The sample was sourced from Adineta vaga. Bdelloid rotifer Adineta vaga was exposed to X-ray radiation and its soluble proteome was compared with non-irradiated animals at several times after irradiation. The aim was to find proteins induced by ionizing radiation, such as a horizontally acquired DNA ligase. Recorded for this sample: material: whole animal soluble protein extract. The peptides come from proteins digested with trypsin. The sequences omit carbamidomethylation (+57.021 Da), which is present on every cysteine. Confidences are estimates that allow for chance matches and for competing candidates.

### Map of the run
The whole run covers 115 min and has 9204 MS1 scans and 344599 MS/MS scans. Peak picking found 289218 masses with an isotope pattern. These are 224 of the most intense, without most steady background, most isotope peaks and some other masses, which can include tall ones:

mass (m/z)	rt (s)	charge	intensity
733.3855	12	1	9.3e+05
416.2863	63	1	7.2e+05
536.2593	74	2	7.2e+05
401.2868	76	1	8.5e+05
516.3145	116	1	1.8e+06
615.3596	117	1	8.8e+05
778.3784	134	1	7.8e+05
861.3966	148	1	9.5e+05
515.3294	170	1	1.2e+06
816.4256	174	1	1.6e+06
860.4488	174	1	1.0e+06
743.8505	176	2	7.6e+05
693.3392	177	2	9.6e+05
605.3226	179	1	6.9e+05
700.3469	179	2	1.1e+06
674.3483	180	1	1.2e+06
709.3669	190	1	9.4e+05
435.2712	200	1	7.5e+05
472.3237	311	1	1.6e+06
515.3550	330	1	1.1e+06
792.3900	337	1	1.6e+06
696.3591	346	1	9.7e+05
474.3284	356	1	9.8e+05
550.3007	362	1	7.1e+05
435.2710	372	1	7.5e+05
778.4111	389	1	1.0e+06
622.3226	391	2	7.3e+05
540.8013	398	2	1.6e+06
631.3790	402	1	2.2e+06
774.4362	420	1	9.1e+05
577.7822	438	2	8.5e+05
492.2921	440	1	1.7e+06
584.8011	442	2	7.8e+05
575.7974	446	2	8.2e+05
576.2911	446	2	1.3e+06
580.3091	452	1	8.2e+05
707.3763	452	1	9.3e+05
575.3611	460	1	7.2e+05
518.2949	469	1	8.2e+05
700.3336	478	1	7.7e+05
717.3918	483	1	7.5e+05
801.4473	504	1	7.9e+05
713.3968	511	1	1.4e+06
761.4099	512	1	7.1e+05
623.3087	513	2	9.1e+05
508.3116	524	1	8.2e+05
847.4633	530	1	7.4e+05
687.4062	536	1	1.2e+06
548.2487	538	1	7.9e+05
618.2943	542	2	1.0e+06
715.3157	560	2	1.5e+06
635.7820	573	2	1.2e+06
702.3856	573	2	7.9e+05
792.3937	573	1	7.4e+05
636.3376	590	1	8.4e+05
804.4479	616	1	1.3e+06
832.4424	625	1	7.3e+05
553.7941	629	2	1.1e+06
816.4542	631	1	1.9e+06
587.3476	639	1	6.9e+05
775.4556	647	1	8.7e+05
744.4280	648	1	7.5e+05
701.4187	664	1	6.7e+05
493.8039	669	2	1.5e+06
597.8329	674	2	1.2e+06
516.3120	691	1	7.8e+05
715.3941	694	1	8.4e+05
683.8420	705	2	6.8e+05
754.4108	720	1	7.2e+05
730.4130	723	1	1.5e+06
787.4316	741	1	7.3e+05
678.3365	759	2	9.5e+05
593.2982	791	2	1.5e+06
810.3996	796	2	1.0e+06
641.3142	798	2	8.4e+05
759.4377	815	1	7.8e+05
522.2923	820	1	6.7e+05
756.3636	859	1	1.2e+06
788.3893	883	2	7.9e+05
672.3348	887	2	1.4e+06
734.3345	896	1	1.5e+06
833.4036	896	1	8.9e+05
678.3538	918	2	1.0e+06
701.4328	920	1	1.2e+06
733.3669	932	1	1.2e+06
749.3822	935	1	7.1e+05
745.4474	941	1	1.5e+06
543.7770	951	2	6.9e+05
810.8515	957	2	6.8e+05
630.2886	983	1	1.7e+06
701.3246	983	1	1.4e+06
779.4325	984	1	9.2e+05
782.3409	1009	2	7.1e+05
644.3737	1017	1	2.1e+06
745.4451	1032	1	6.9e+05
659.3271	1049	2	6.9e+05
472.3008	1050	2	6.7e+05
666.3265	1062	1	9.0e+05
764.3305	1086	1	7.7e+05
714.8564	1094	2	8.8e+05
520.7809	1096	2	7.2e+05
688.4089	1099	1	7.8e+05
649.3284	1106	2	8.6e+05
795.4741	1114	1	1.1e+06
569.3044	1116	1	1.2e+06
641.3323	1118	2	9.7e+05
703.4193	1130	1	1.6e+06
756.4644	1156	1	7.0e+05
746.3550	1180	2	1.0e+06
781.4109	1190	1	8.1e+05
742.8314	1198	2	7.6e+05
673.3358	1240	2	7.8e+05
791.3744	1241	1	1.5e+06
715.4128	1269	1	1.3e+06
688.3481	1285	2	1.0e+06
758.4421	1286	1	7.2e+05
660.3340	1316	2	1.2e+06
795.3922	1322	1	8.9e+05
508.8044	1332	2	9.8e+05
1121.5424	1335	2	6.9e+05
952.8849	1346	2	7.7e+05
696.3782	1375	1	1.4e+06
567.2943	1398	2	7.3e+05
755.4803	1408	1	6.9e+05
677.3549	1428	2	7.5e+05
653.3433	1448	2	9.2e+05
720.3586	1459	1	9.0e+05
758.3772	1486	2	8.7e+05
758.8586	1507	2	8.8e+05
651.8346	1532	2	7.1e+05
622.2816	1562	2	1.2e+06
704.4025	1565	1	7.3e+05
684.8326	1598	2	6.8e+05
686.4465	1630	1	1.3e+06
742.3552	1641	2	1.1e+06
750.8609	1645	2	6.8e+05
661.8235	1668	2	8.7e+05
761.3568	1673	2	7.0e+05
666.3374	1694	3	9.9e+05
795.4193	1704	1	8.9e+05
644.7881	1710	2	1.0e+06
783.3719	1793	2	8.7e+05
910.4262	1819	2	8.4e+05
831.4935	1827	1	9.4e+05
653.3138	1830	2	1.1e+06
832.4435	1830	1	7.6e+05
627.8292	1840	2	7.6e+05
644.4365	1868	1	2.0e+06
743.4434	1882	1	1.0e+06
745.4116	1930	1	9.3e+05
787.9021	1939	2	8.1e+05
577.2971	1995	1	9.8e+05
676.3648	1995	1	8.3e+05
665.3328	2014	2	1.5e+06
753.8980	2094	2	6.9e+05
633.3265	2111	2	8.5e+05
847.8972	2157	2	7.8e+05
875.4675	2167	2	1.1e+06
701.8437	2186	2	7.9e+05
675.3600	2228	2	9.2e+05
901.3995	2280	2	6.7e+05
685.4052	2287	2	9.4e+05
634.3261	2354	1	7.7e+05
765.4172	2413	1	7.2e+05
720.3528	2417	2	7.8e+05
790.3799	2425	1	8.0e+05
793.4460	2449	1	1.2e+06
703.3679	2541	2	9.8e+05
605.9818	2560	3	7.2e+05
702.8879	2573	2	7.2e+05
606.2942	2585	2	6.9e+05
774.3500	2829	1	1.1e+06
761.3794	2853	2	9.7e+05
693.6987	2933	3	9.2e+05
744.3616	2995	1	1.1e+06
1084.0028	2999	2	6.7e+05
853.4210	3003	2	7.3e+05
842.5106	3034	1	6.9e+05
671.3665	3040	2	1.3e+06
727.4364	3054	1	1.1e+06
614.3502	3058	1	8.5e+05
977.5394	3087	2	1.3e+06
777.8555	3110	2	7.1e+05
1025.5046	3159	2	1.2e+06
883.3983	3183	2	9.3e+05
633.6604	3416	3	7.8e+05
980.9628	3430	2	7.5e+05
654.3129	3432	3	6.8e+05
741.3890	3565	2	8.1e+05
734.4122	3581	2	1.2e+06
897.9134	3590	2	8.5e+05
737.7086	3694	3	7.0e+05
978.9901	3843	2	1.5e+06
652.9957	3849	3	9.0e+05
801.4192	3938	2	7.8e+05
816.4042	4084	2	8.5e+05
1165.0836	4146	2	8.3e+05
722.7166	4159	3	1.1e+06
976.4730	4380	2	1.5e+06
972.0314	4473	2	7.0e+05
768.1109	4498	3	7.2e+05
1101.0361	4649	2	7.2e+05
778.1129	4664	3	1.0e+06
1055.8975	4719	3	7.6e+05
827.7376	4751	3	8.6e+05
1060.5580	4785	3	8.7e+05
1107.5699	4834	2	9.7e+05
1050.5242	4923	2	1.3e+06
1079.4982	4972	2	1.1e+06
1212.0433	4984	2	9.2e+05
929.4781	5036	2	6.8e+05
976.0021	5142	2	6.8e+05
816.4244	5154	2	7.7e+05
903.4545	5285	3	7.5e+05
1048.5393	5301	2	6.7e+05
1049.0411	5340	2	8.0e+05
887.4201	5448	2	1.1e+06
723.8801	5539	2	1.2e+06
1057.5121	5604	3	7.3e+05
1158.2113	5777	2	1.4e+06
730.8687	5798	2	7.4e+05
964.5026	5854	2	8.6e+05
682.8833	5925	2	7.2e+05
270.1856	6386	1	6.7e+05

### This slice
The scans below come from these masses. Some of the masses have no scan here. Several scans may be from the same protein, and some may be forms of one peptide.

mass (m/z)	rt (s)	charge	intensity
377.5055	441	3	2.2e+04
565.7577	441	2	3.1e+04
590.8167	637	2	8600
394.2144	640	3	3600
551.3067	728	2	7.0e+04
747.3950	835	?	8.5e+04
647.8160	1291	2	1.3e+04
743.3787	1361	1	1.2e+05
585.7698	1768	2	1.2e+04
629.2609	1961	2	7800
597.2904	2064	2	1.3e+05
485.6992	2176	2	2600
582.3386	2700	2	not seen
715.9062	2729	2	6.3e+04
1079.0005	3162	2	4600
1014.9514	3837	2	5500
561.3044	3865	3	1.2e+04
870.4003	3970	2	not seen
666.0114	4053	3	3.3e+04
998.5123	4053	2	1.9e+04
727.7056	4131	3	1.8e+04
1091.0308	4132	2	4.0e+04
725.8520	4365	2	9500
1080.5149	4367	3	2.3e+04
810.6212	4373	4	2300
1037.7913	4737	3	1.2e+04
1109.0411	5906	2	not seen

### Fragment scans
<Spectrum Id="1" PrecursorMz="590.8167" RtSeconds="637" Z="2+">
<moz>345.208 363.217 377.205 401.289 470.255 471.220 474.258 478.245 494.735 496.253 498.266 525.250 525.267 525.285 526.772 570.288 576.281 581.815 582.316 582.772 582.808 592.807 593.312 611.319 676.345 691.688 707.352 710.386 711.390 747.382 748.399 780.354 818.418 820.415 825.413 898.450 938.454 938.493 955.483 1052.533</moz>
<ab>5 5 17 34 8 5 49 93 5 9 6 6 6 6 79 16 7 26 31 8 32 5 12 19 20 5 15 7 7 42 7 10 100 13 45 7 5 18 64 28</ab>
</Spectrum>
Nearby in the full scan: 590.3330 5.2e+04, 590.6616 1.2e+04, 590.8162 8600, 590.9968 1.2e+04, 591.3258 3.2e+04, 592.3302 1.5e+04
Proposed peptides: {"KPHAACDLLR": "99%"}
Ions assigned:
  345.21 b3-H2O
  363.22 b3
  401.29 y3
  478.25 y8^2
  526.77 y9^2
  581.82 parent-H2O^2
  582.32 parent-NH3^2
  676.35 y5
  747.38 y6
  780.35 b7
  818.42 y7
  938.45 y8-NH3
  955.48 y8
  1052.53 y9

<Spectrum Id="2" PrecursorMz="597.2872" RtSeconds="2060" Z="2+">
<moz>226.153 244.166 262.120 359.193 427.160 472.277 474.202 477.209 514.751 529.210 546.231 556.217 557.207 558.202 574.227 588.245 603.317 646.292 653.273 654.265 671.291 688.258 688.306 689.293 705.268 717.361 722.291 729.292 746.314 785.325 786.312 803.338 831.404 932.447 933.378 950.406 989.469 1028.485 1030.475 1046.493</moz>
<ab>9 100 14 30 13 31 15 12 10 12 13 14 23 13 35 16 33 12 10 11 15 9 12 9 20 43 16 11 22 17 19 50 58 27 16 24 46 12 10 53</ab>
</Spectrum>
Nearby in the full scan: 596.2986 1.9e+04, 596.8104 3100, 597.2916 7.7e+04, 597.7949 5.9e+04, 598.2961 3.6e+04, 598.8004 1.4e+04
Proposed peptides: {"S[-18.0106]M[+15.9949]INFMLDPK": "35%", "none of these": "65%"}
Ions assigned:
  226.15 y2-H2O
  244.17 y2
  359.19 y3
  427.16 b4-NH3
  472.28 y4
  603.32 y5
  705.27 b6-NH3
  933.38 b8-NH3
  950.41 b8

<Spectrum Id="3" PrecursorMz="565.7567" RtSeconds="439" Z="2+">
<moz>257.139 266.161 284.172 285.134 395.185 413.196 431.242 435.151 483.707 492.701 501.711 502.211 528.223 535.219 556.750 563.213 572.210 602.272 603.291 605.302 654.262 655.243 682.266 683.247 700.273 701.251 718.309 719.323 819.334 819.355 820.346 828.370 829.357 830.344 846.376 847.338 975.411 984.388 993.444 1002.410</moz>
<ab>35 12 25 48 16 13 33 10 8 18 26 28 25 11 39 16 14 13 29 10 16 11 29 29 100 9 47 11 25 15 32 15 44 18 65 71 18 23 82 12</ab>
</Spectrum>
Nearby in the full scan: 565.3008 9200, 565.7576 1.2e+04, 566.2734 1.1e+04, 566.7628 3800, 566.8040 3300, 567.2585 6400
Proposed peptides: {"HFQDGDFHK": "99%"}
Ions assigned:
  257.14 a2
  266.16 y2-H2O
  284.17 y2
  285.13 b2
  395.19 b3-H2O
  413.20 b3
  431.24 y3
  435.15 int(DGDF)
  492.70 b8^2
  528.22 b4
  556.75 parent-H2O^2
  603.29 y5
  682.27 b6-H2O
  683.25 b6-NH3
  700.27 b6
  718.31 y6
  828.37 y7-H2O
  829.36 y7-NH3
  846.38 y7
  847.34 b7
  984.39 b8
  993.44 y8

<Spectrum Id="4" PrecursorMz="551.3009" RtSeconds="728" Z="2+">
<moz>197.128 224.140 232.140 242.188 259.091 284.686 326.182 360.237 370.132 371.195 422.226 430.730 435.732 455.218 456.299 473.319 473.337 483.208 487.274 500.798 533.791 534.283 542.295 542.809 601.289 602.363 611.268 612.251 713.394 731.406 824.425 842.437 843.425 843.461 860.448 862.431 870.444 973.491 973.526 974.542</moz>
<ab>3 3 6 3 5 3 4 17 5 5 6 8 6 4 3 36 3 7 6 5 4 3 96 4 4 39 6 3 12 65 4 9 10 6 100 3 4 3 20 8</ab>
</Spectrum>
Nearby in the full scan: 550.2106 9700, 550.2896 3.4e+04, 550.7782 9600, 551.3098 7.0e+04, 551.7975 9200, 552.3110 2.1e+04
Proposed peptides: {"QIEEEIKGR": "99%"}
Ions assigned:
  224.14 b2-H2O
  232.14 y2
  242.19 int(IK)
  259.09 int(EE)
  360.24 y3
  371.20 b3
  430.73 y7^2
  435.73 b7^2
  456.30 y4-NH3
  473.32 y4
  483.21 b4-NH3
  487.27 y8^2
  542.30 parent-H2O^2
  602.36 y5
  611.27 b5-H2O
  612.25 b5-NH3
  713.39 y6-H2O
  731.41 y6
  842.44 y7-H2O
  843.43 y7-NH3
  860.45 y7
  870.44 b7
  973.53 y8

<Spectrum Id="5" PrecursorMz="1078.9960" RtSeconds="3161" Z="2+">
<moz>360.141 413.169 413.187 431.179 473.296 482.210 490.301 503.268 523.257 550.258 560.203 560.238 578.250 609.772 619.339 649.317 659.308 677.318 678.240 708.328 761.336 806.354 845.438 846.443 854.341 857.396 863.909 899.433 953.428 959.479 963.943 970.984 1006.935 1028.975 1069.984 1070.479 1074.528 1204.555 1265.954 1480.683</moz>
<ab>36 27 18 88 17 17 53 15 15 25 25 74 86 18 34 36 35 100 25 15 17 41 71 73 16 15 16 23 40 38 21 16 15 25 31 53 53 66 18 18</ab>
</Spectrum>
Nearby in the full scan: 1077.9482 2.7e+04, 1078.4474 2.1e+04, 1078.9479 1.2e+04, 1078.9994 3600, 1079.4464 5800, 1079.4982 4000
Proposed peptides: {"TEEAFVEFMNNPEEQSKK": "99%"}
Ions assigned:
  360.14 b3
  413.17 b4-H2O
  431.18 b4
  490.30 y4
  523.26 int(FVEF)
  560.24 b5-H2O
  578.25 b5
  619.34 y5
  649.32 a6
  659.31 b6-H2O
  677.32 b6
  806.35 b7
  845.44 y7
  846.44 y7 iso1
  863.91 y14^2
  899.43 y15^2
  953.43 b8
  959.48 y8
  963.94 y16^2
  1069.98 parent-H2O^2
  1070.48 parent-NH3^2
  1204.56 y10
  1480.68 y12

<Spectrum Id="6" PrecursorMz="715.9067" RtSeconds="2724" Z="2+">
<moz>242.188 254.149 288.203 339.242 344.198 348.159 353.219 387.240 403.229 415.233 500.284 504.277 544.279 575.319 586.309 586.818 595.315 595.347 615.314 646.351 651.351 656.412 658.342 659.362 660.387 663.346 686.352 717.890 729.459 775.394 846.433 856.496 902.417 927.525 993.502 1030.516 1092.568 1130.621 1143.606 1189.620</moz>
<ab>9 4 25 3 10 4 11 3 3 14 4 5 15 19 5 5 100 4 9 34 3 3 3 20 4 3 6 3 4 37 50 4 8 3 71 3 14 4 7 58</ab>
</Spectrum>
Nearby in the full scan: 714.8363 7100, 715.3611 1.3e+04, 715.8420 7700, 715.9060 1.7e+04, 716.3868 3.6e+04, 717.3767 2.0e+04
Proposed peptides: {"LKPVFAEAATDLR": "99%"}
Ions assigned:
  242.19 b2
  288.20 y2
  339.24 b3
  344.20 int(PVF)
  403.23 y3
  415.23 int(PVFA)
  504.28 y4
  544.28 int(PVFAE)
  575.32 y5
  586.31 y11-H2O^2
  595.32 y11^2
  615.31 int(PVFAEA)
  646.35 y6
  656.41 b6
  659.36 y12^2
  775.39 y7
  846.43 y8
  856.50 b8
  927.53 b9
  993.50 y9
  1092.57 y10
  1143.61 b11
  1189.62 y11

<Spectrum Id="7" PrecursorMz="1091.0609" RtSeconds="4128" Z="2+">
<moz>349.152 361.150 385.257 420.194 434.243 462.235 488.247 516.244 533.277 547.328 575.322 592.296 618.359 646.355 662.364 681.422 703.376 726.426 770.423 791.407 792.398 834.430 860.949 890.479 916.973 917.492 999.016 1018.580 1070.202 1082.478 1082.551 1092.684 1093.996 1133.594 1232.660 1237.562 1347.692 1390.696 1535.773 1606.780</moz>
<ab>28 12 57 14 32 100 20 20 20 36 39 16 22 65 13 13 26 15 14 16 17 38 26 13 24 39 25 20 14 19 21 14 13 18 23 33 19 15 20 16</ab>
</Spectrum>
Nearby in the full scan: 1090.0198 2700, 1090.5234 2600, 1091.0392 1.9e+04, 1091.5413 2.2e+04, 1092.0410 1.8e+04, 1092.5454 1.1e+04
Proposed peptides: {"GQYILAGMDVDKVENYPIR": "99%"}
Ions assigned:
  349.15 b3
  385.26 y3
  434.24 a4
  462.24 b4
  488.25 int(NYPI)
  547.33 a5
  575.32 b5
  618.36 a6
  646.36 b6
  662.36 y5
  703.38 b7
  791.41 y6
  834.43 b8
  890.48 y7
  916.97 y16^2
  1018.58 y8
  1082.55 parent-NH3^2
  1133.59 y9
  1232.66 y10
  1347.69 y11
  1390.70 b13
  1535.77 y13
  1606.78 y14

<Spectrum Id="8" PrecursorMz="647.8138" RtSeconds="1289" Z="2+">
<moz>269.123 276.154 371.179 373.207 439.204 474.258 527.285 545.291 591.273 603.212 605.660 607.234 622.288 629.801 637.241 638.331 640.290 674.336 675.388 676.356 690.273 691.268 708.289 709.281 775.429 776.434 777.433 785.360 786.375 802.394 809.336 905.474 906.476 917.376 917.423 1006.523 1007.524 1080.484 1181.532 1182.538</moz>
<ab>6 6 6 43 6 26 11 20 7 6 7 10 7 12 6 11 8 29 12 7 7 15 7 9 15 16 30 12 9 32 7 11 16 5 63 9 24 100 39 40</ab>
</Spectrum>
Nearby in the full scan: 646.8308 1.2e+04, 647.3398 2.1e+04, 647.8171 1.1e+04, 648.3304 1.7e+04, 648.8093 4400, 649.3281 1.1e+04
Proposed peptides: {"ITYDQEATPEK": "99%"}
Ions assigned:
  276.15 y2
  373.21 y3
  474.26 y4
  527.29 y5-H2O
  545.29 y5
  591.27 y10^2
  674.34 y6
  785.36 y7-NH3
  802.39 y7
  917.42 y8
  1080.48 y9
  1181.53 y10
  1182.54 y10 iso1

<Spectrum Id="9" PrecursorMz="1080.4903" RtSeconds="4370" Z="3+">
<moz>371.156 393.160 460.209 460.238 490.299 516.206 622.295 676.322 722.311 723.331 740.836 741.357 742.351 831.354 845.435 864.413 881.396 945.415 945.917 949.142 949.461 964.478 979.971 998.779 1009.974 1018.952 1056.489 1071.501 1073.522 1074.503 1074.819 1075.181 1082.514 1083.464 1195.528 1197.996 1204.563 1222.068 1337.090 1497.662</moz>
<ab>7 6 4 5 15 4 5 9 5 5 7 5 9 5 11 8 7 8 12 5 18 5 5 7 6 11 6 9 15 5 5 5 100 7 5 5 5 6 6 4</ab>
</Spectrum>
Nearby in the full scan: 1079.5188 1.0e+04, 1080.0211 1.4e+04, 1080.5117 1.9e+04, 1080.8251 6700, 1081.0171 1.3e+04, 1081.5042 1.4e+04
Proposed peptides: {"[+27.9949]-FVSSYEDARTEEAFVEFMNNPEEQSKK": "15%", "FVSS[+27.9949]YEDARTEEAFVEFMNNPEEQSKK": "10%", "FVS[+27.9949]SYEDARTEEAFVEFMNNPEEQSKK": "10%", "none of these": "65%"}
Too few site-determining ions to place the modification firmly.
Ions assigned, assuming the first:
  393.16 int(FMN)
  490.30 y4
  676.32 y11^2
  740.84 y12^2
  845.44 y7
  1056.49 y9-NH3
  1073.52 y9
  1074.50 parent-H2O^3
  1074.82 parent-NH3^3
  1083.46 b9
  1198.00 b20^2
  1204.56 y10

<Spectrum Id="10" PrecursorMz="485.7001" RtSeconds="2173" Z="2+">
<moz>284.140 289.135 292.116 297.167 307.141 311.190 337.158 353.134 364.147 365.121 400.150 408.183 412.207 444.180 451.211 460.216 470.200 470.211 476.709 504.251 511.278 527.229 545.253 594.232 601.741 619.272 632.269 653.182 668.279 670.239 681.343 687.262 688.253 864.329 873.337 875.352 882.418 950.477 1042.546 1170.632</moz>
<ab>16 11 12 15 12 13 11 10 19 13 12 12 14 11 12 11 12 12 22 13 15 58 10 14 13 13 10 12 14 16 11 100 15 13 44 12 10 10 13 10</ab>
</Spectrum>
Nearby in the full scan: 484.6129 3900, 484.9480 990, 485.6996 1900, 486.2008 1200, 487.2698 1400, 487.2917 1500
Proposed peptides: {"PWCGYCK": "99%"}
Ions assigned:
  284.14 b2
  289.14 y2-H2O
  307.14 y2
  470.21 y3
  527.23 y4
  670.24 y5-NH3
  687.26 y5
  873.34 y6

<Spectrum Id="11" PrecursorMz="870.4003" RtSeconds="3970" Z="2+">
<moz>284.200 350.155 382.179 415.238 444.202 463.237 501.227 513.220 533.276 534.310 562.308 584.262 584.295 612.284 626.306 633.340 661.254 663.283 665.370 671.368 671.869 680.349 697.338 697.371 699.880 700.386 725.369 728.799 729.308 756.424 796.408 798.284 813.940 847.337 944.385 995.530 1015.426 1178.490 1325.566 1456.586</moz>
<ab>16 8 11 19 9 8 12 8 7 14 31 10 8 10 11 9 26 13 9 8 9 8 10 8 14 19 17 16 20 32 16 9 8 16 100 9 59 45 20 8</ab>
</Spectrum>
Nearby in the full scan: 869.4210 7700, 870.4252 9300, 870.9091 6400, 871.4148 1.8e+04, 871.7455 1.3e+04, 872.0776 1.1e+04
Proposed peptides: {"ALVMFYAPWCGHCK": "99%"}
Ions assigned:
  284.20 b3
  382.18 int(FYA)
  415.24 b4
  444.20 y3
  501.23 y4
  513.22 int(MFYA)
  534.31 a5
  562.31 b5
  661.25 y5
  663.28 y10^2
  697.37 a6
  725.37 b6
  728.80 y11^2
  796.41 b7
  798.28 int(PWCGHC)
  847.34 y6
  944.39 y7
  1015.43 y8
  1178.49 y9
  1325.57 y10
  1456.59 y11

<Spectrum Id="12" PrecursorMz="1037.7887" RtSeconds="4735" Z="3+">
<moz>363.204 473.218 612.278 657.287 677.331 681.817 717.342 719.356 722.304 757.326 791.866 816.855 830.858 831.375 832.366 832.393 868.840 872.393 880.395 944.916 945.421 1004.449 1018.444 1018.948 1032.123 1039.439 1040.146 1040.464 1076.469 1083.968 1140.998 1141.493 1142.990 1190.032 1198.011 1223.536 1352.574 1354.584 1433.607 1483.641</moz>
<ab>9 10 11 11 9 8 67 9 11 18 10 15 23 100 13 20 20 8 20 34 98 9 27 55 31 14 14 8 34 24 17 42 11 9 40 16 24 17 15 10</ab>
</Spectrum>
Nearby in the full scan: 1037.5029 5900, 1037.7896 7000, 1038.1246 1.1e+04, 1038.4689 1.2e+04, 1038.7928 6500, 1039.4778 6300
Proposed peptides: {"FVSS[+27.9949]YEDARTEEAFVEFMNNPEEQSK": "10%", "FVS[+27.9949]SYEDARTEEAFVEFMNNPEEQSK": "10%", "FVSSYEDART[+27.9949]EEAFVEFMNNPEEQSK": "10%", "none of these": "70%"}
Too few site-determining ions to place the modification firmly.
Ions assigned, assuming the first:
  473.22 y8^2
  657.29 b11^2
  717.34 y6
  757.33 b13^2
  830.86 b14^2
  831.38 y7
  880.40 b15^2
  944.92 b16^2
  945.42 y8
  1018.44 b17^2
  1018.95 b17^2 iso1
  1032.12 parent-NH3^3
  1076.47 y9
  1083.97 b18^2
  1141.00 b19^2
  1141.49 b19^2 iso1
  1198.01 b20^2
  1223.54 y10
  1352.57 y11

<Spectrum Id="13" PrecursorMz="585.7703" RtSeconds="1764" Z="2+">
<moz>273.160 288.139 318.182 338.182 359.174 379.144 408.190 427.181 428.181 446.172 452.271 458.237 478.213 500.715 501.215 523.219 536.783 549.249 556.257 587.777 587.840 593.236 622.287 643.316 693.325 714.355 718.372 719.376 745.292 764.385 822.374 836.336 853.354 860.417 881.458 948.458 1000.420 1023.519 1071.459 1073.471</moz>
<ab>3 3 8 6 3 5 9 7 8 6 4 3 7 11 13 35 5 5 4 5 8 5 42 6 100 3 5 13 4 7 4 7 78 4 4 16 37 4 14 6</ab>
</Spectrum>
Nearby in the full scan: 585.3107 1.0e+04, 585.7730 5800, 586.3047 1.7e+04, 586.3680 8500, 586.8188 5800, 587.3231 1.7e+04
Proposed peptides: {"VAFCAVDCTK": "99%"}
Ions assigned:
  318.18 b3
  379.14 int(AFC)
  408.19 y3
  427.18 y7^2
  446.17 int(CAVD)
  478.21 b4
  500.72 y8^2
  501.22 y8^2 iso1
  523.22 y4
  549.25 b5
  622.29 y5
  693.33 y6
  836.34 y7-NH3
  853.35 y7
  1000.42 y8
  1071.46 y9

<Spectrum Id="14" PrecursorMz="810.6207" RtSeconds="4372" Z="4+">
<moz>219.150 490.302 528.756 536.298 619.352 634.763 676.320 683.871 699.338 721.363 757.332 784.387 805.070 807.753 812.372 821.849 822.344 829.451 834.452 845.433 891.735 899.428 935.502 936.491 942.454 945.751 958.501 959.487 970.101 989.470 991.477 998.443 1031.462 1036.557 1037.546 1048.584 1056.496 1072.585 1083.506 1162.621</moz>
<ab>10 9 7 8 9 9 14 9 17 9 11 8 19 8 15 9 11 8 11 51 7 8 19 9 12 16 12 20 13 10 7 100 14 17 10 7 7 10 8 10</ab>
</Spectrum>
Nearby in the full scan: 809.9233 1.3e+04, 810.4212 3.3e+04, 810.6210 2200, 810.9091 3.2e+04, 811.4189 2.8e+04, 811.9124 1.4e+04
Proposed peptides: {"[+27.9949]-FVSSYEDARTEEAFVEFMNNPEEQSKK": "20%", "FVS[+27.9949]SYEDARTEEAFVEFMNNPEEQSKK": "5%", "FVSS[+27.9949]YEDARTEEAFVEFMNNPEEQSKK": "5%", "none of these": "70%"}
Too few site-determining ions to place the modification firmly.
Ions assigned, assuming the first:
  490.30 y4
  528.76 y9-NH3^2
  619.35 y5
  676.32 y11^2
  699.34 int(PEEQSK)
  757.33 b13^2
  821.85 b14-H2O^2
  822.34 b14-NH3^2
  845.43 y7
  899.43 y15^2
  942.45 y8-NH3
  959.49 y8
  1056.50 y9-NH3

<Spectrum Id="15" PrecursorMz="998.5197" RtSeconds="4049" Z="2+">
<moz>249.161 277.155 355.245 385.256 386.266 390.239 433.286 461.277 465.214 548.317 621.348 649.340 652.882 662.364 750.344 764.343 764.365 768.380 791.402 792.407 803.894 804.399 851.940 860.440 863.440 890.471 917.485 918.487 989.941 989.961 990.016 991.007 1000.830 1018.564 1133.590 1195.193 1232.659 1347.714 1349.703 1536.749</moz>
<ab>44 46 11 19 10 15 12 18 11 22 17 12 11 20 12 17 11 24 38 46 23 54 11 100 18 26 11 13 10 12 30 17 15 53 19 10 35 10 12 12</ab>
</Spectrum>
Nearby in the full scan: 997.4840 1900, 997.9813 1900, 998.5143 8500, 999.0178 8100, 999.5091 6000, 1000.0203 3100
Relative to scan 7, this peptide measures about 185.08 Da lighter. The peaks in common include scan 7's y3, y5, y6, y7, y8, y9, y10 and y11. Shifted by that mass: scan 7's b4 to 277.16 (b2 here), b5 to 390.24 (b3 here), b6 to 461.28 (b4 here), b8 to 649.34 (b6 here).
Proposed peptides: {"YILAGMDVDKVENYPIR": "99%"}
Ions assigned:
  249.16 a2
  277.16 b2
  385.26 y3
  390.24 b3
  461.28 b4
  548.32 y4
  649.34 b6
  662.36 y5
  764.37 b7
  768.38 y13^2
  791.40 y6
  803.89 y14^2
  851.94 y15-NH3^2
  860.44 y15^2
  863.44 b8
  890.47 y7
  990.02 parent-NH3^2
  1018.56 y8
  1133.59 y9
  1232.66 y10
  1347.71 y11

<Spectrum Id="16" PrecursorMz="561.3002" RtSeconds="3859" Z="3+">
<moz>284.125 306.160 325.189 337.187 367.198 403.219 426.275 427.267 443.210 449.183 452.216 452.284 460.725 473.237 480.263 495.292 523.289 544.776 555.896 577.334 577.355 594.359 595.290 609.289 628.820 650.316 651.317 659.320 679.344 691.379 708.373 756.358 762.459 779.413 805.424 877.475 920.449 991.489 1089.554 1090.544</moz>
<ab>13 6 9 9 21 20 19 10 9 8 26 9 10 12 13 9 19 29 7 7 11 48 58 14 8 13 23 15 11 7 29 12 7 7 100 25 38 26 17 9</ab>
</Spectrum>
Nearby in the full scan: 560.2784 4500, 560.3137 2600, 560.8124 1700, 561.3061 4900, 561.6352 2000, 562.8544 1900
Proposed peptides: no confident match

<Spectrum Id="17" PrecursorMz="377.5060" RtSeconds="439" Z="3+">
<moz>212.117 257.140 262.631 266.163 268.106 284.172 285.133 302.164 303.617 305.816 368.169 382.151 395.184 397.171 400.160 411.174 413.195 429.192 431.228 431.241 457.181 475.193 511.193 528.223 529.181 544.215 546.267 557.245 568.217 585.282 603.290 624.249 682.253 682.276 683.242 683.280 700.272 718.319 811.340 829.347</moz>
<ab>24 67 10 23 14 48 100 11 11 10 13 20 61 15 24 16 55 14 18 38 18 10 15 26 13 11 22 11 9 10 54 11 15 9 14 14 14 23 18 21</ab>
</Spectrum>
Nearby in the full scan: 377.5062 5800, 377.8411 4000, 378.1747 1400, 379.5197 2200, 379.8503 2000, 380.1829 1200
The same neutral mass as scan 3, in a different charge state and at about the same time. Recurring here: that scan's b2, b3, b4, b6, y2, y3, y5 and y6.
Proposed peptides: {"HFQDGDFHK": "99%"}
Ions assigned:
  257.14 a2
  266.16 y2-H2O
  284.17 y2
  285.13 b2
  395.18 b3-H2O
  400.16 int(DFH)
  413.20 b3
  431.24 y3
  457.18 int(GDFH)
  511.19 b4-NH3
  528.22 b4
  546.27 y4
  568.22 b5-NH3
  585.28 y5-H2O
  603.29 y5
  682.25 b6-H2O
  683.24 b6-NH3
  700.27 b6
  718.32 y6
  829.35 y7-NH3

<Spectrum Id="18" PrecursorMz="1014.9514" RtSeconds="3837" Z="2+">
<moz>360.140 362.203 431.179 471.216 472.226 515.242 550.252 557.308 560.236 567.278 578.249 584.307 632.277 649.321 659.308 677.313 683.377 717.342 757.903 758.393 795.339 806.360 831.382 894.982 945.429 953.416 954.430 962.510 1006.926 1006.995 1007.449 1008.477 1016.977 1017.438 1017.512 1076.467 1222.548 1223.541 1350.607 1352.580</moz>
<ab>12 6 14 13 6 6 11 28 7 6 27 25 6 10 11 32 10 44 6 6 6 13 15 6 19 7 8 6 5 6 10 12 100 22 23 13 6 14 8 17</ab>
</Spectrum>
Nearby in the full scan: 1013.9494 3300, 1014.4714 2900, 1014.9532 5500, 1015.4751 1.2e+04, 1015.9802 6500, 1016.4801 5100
Compared with scan 5, this peptide measures about 128.09 Da lighter. The peaks in common include that scan's b3, b4, b5, b6, b7 and b8. Moved by the same mass: scan 5's y4 to 362.20 (y3 here), y7 to 717.34 (y6 here), y8 to 831.38 (y7 here), y10 to 1076.47 (y9 here), y12 to 1352.58 (y11 here).
Proposed peptides: {"TEEAFVEFMNNPEEQSK": "99%"}
Ions assigned:
  360.14 b3
  362.20 y3
  431.18 b4
  550.25 a5
  560.24 b5-H2O
  578.25 b5
  649.32 a6
  659.31 b6-H2O
  677.31 b6
  717.34 y6
  806.36 b7
  831.38 y7
  945.43 y8
  953.42 b8
  1076.47 y9
  1223.54 y10
  1352.58 y11

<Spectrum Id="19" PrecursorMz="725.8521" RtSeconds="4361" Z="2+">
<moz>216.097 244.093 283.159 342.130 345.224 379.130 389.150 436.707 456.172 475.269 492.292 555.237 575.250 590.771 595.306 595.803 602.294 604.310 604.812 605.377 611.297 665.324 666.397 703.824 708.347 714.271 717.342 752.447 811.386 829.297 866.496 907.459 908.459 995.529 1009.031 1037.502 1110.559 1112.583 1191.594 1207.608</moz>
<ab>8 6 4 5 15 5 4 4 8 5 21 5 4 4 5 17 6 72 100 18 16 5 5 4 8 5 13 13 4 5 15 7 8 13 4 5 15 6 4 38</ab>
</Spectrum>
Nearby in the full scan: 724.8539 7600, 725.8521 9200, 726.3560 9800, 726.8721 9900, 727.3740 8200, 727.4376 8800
Proposed peptides: {"NEPDENFLFGLR": "99%"}
Ions assigned:
  216.10 a2
  244.09 b2
  342.13 int(EPD)
  345.22 y3
  456.17 b4
  475.27 y4-NH3
  492.29 y4
  595.31 y10-H2O^2
  595.80 y10-NH3^2
  604.31 y10^2
  604.81 y10^2 iso1
  605.38 y5
  717.34 parent-NH3^2
  752.45 y6
  829.30 b7-NH3
  866.50 y7
  995.53 y8
  1110.56 y9
  1207.61 y10

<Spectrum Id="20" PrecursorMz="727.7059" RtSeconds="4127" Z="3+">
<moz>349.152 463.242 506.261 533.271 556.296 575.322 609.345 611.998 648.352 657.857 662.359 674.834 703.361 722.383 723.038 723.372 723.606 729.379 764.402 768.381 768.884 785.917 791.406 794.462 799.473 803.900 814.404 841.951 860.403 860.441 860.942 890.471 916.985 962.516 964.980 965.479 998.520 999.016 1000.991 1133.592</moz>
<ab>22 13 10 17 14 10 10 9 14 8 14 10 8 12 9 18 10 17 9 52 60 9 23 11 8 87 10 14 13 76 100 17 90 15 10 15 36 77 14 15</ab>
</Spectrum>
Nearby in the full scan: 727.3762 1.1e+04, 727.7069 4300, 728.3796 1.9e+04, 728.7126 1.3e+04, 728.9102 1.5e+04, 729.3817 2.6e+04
The same neutral mass as scan 7, in a different charge state and at about the same time. Shared peaks include that scan's b3, b5, y5, y6, y7, y9 and y16^2.
Proposed peptides: {"GQYILAGMDVDKVENYPIR": "99%"}
Ions assigned:
  349.15 b3
  575.32 b5
  662.36 y5
  768.38 y13^2
  768.88 y13^2 iso1
  791.41 y6
  803.90 y14^2
  860.44 y15^2
  860.94 y15^2 iso1
  890.47 y7
  916.99 y16^2
  998.52 y17^2
  999.02 y17^2 iso1
  1133.59 y9

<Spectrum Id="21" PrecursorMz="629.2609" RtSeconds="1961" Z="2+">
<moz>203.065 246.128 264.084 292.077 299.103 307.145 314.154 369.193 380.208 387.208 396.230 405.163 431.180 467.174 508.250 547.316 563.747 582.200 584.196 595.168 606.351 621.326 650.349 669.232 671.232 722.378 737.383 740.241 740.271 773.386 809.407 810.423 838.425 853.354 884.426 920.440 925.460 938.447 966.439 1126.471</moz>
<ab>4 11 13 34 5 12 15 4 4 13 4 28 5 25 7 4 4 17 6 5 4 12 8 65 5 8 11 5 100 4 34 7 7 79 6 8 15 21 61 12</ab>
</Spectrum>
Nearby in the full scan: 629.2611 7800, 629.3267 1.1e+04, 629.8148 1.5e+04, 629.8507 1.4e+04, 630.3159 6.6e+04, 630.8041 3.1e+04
Proposed peptides: {"MCLLASDCCK": "99%"}
Ions assigned:
  203.07 int(SD)
  264.08 a2
  292.08 b2
  307.15 y2
  387.21 int(CLL)
  405.16 b3
  467.17 y3
  582.20 y4
  669.23 y5
  740.27 y6
  853.35 y7
  966.44 y8
  1126.47 y9

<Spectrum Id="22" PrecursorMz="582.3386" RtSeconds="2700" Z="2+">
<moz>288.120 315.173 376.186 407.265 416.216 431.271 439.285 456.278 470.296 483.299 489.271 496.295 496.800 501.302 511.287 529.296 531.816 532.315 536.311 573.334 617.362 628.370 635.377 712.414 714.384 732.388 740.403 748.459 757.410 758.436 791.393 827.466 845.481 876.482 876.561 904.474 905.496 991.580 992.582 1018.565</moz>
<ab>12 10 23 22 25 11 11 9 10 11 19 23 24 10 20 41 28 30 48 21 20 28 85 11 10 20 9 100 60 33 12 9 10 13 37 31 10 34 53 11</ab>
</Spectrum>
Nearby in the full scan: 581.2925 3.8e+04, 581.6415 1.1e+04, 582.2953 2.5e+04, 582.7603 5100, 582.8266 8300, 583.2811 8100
Proposed peptides: {"TADKIVEFLK": "99%"}
Ions assigned:
  288.12 b3
  376.19 int(VEF)
  407.27 y3
  416.22 b4
  470.30 int(KIVE)
  489.27 int(IVEF)
  496.30 y8^2
  496.80 y8^2 iso1
  501.30 a5
  511.29 b5-H2O
  529.30 b5
  531.82 y9^2
  532.32 y9^2 iso1
  536.31 y4
  573.33 parent-H2O^2
  617.36 y5-H2O
  628.37 b6
  635.38 y5
  748.46 y6
  757.41 b7
  876.48 a8
  876.56 y7
  904.47 b8
  991.58 y8

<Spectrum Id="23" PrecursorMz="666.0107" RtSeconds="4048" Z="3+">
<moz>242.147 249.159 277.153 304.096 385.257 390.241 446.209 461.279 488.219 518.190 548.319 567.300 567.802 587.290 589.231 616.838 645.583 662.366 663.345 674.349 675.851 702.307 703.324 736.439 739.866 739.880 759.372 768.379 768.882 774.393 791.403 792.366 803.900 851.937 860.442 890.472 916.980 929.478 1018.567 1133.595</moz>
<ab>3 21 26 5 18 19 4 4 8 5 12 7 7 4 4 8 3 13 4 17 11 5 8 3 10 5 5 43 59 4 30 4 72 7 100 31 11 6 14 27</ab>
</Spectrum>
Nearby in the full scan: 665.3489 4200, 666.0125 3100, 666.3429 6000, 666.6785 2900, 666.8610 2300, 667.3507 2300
The same neutral mass as scan 15, at another charge and at about the same time. Recurring here: that scan's y5, y6, y7, y8, y9, y13^2, y14^2 and y15^2.
Proposed peptides: {"YILAGMDVDKVENYPIR": "99%"}
Ions assigned:
  249.16 a2
  277.15 b2
  304.10 int(GMD)
  385.26 y3
  390.24 b3
  461.28 b4
  548.32 y4
  567.30 y9^2
  567.80 y9^2 iso1
  616.84 y10^2
  662.37 y5
  674.35 y11^2
  739.87 y12^2
  759.37 y13-H2O^2
  768.38 y13^2
  768.88 y13^2 iso1
  791.40 y6
  803.90 y14^2
  851.94 y15-NH3^2
  860.44 y15^2
  890.47 y7
  916.98 y16^2
  1018.57 y8
  1133.60 y9

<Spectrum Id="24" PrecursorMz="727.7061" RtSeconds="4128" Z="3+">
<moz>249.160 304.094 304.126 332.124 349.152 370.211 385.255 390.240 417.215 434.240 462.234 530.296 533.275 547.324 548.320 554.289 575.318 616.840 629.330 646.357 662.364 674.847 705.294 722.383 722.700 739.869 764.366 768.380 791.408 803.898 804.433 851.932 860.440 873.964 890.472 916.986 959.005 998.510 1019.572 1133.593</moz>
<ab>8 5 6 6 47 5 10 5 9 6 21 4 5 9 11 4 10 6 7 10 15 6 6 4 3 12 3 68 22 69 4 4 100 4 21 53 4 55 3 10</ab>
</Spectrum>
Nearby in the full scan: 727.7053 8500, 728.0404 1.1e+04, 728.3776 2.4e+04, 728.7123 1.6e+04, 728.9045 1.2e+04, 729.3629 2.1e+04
Same precursor as scan 20 and at about the same time. The peaks in common include that scan's y6, y7, y9, y13^2, y14^2, y15^2, y16^2 and y17^2.
Proposed peptides: {"GQYILAGMDVDKVENYPIR": "99%"}
Ions assigned:
  304.09 int(GMD)
  332.12 b3-NH3
  349.15 b3
  385.26 y3
  390.24 int(YIL)
  434.24 a4
  462.23 b4
  547.32 a5
  548.32 y4
  575.32 b5
  616.84 y10^2
  629.33 b6-NH3
  646.36 b6
  662.36 y5
  739.87 y12^2
  768.38 y13^2
  791.41 y6
  803.90 y14^2
  851.93 y15-NH3^2
  860.44 y15^2
  890.47 y7
  916.99 y16^2
  998.51 y17^2
  1133.59 y9

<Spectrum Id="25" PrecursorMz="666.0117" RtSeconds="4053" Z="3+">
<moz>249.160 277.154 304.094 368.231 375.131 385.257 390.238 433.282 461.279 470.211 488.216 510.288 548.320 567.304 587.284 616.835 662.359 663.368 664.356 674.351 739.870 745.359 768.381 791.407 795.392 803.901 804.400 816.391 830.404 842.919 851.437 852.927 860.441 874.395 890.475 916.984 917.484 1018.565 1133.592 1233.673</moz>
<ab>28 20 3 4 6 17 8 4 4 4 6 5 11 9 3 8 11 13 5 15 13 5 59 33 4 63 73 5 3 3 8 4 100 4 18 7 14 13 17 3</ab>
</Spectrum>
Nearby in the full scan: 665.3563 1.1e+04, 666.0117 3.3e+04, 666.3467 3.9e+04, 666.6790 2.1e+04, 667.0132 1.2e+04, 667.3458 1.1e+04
The same precursor as scan 23 and at about the same time. The peaks in common include that scan's y9^2, y10^2, y11^2, y12^2, y13^2, y14^2, y15^2 and y16^2.
Proposed peptides: {"YILAGMDVDKVENYPIR": "99%"}
Ions assigned:
  249.16 a2
  277.15 b2
  304.09 int(GMD)
  368.23 y3-NH3
  375.13 int(AGMD)
  385.26 y3
  390.24 b3
  433.28 a4
  461.28 b4
  548.32 y4
  567.30 y9^2
  616.84 y10^2
  662.36 y5
  674.35 y11^2
  739.87 y12^2
  768.38 y13^2
  791.41 y6
  795.39 y14-NH3^2
  803.90 y14^2
  804.40 y14^2 iso1
  851.44 y15-H2O^2
  860.44 y15^2
  890.48 y7
  916.98 y16^2
  917.48 y16^2 iso1
  1018.57 y8
  1133.59 y9

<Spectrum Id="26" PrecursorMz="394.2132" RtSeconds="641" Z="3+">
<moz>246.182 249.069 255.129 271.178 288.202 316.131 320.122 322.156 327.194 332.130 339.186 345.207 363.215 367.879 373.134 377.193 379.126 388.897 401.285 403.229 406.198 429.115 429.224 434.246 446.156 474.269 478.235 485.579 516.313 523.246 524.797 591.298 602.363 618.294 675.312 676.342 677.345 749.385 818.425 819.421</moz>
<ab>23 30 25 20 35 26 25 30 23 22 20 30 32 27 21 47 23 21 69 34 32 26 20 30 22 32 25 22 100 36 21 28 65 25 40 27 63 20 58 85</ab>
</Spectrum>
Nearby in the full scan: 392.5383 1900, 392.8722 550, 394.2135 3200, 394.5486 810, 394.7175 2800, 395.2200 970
Same neutral mass as scan 1, in a different charge state and at about the same time. The peaks in common include that scan's b3, y3, y5, y7 and y8^2.
Proposed peptides: {"KPHAACDLLR": "99%"}
Ions assigned:
  271.18 y2-NH3
  288.20 y2
  345.21 b3-H2O
  363.22 b3
  377.19 int(PHAA)
  401.29 y3
  434.25 b4
  478.24 y8^2
  516.31 y4
  676.34 y5
  818.43 y7

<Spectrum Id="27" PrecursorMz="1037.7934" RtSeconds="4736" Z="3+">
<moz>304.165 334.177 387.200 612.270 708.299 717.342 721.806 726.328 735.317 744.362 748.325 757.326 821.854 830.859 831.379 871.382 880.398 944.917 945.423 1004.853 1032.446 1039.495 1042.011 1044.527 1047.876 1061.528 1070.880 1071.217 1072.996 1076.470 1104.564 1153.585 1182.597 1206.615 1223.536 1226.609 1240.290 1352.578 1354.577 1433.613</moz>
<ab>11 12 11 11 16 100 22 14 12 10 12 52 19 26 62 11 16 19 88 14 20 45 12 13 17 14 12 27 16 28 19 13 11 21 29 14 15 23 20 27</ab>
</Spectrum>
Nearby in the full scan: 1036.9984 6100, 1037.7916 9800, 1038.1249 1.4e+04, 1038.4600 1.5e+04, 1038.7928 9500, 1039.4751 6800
Proposed peptides: {"FVSS[+27.9949]YEDARTEEAFVEFMNNPEEQSK": "25%", "FVSSYEDART[+27.9949]EEAFVEFMNNPEEQSK": "5%", "none of these": "70%"}
Too few site-determining ions to place the modification firmly.
Ions assigned, assuming the first:
  334.18 b3
  387.20 int(RTE)
  612.27 b5
  717.34 y6
  721.81 b12^2
  726.33 y12^2
  748.33 b13-H2O^2
  757.33 b13^2
  821.85 b14-H2O^2
  830.86 b14^2
  831.38 y7
  871.38 b15-H2O^2
  880.40 b15^2
  944.92 b16^2
  945.42 y8
  1076.47 y9
  1223.54 y10
  1352.58 y11

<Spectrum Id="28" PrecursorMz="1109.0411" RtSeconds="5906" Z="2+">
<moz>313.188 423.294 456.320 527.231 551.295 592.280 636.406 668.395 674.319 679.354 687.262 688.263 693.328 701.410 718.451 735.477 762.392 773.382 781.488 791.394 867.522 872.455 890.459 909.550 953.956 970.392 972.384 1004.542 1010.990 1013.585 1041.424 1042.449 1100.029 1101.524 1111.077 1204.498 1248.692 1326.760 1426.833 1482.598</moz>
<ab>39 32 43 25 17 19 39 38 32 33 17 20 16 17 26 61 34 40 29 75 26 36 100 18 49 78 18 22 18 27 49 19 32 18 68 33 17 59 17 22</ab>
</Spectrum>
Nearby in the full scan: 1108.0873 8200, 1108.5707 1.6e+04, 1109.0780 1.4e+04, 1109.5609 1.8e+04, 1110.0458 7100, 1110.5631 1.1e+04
Proposed peptides: {"QPLPSLVMFYAPWCGYCK": "65%", "none of these": "35%"}
Ions assigned:
  527.23 y4
  687.26 y5
  970.39 y7
  1041.42 y8
  1100.03 parent-H2O^2
  1204.50 y9
  1482.60 y11
Looks chimeric with: AYLDQTVVPILLQGMSQLAR (2+), giving y7 762.39, b7 791.39, b8 890.46, y12 1326.76

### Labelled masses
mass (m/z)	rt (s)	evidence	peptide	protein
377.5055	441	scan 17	HFQDGDFHK	Thioredoxin domain-containing protein (A0A818R6N6)
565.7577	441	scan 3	HFQDGDFHK	Thioredoxin domain-containing protein (A0A818R6N6)
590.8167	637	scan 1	KPHAACDLLR	Kinase (A0A814ZL35)
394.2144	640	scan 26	KPHAACDLLR	Kinase (A0A814ZL35)
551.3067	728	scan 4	QIEEEIKGR	a variant or close relative of Thioredoxin domain-containing protein (A0A818R6N6)
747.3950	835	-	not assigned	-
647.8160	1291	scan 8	ITYDQEATPEK	Kinase (A0A814ZL35)
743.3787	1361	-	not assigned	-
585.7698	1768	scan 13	VAFCAVDCTK	Thioredoxin domain-containing protein (A0A818R6N6)
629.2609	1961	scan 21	MCLLASDCCK	Kinase (A0A814ZL35)
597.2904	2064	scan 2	S[-18.0106]M[+15.9949]INFMLDPK (only a guess)	Thioredoxin domain-containing protein (A0A818R6N6), if the peptide is right
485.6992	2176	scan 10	PWCGYCK	Thioredoxin domain-containing protein (A0A818R6N6)
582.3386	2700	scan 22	TADKIVEFLK	Thioredoxin domain-containing protein (A0A818R6N6)
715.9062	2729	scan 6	LKPVFAEAATDLR	Thioredoxin domain-containing protein (A0A818R6N6)
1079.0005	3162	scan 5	TEEAFVEFMNNPEEQSKK	Thioredoxin domain-containing protein (A0A818R6N6)
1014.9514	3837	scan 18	TEEAFVEFMNNPEEQSK	Thioredoxin domain-containing protein (A0A818R6N6)
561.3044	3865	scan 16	not assigned	-
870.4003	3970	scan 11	ALVMFYAPWCGHCK	Thioredoxin domain-containing protein (A0A818R6N6)
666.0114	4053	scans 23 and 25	YILAGMDVDKVENYPIR	Thioredoxin domain-containing protein (A0A818R6N6)
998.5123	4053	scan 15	YILAGMDVDKVENYPIR	Thioredoxin domain-containing protein (A0A818R6N6)
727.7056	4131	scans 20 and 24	GQYILAGMDVDKVENYPIR	Thioredoxin domain-containing protein (A0A818R6N6)
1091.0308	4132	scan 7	GQYILAGMDVDKVENYPIR	Thioredoxin domain-containing protein (A0A818R6N6)
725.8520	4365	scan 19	NEPDENFLFGLR	Kinase (A0A814ZL35)
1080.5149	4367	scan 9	[+27.9949]-FVSSYEDARTEEAFVEFMNNPEEQSKK (only a guess)	Thioredoxin domain-containing protein (A0A818R6N6), if the peptide is right
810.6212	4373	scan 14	[+27.9949]-FVSSYEDARTEEAFVEFMNNPEEQSKK (only a guess)	Thioredoxin domain-containing protein (A0A818R6N6), if the peptide is right
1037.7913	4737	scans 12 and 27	FVSS[+27.9949]YEDARTEEAFVEFMNNPEEQSK (only a guess)	Thioredoxin domain-containing protein (A0A818R6N6), if the peptide is right
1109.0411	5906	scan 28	QPLPSLVMFYAPWCGYCK (uncertain)	Thioredoxin domain-containing protein (A0A818R6N6), if the peptide is right

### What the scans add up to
- Scans 1, 8, 19, 21 and 26: 4 peptides of Kinase (EDS130_LOCUS27169, A0A814ZL35, Adineta ricciae). These scans cover residues 114-124, 249-260, 303-312 and 317-326 of its 377 residues.
- Scans 3, 4, 5, 6, 7, 10, 11, 13, 15, 17, 18, 20, 22, 23, 24 and 25: 11 peptides of Thioredoxin domain-containing protein (OKA104_LOCUS8965, A0A818R6N6, Adineta steineri) or of its close relatives. Scans 2, 9, 12, 14, 27 and 28 may belong here too.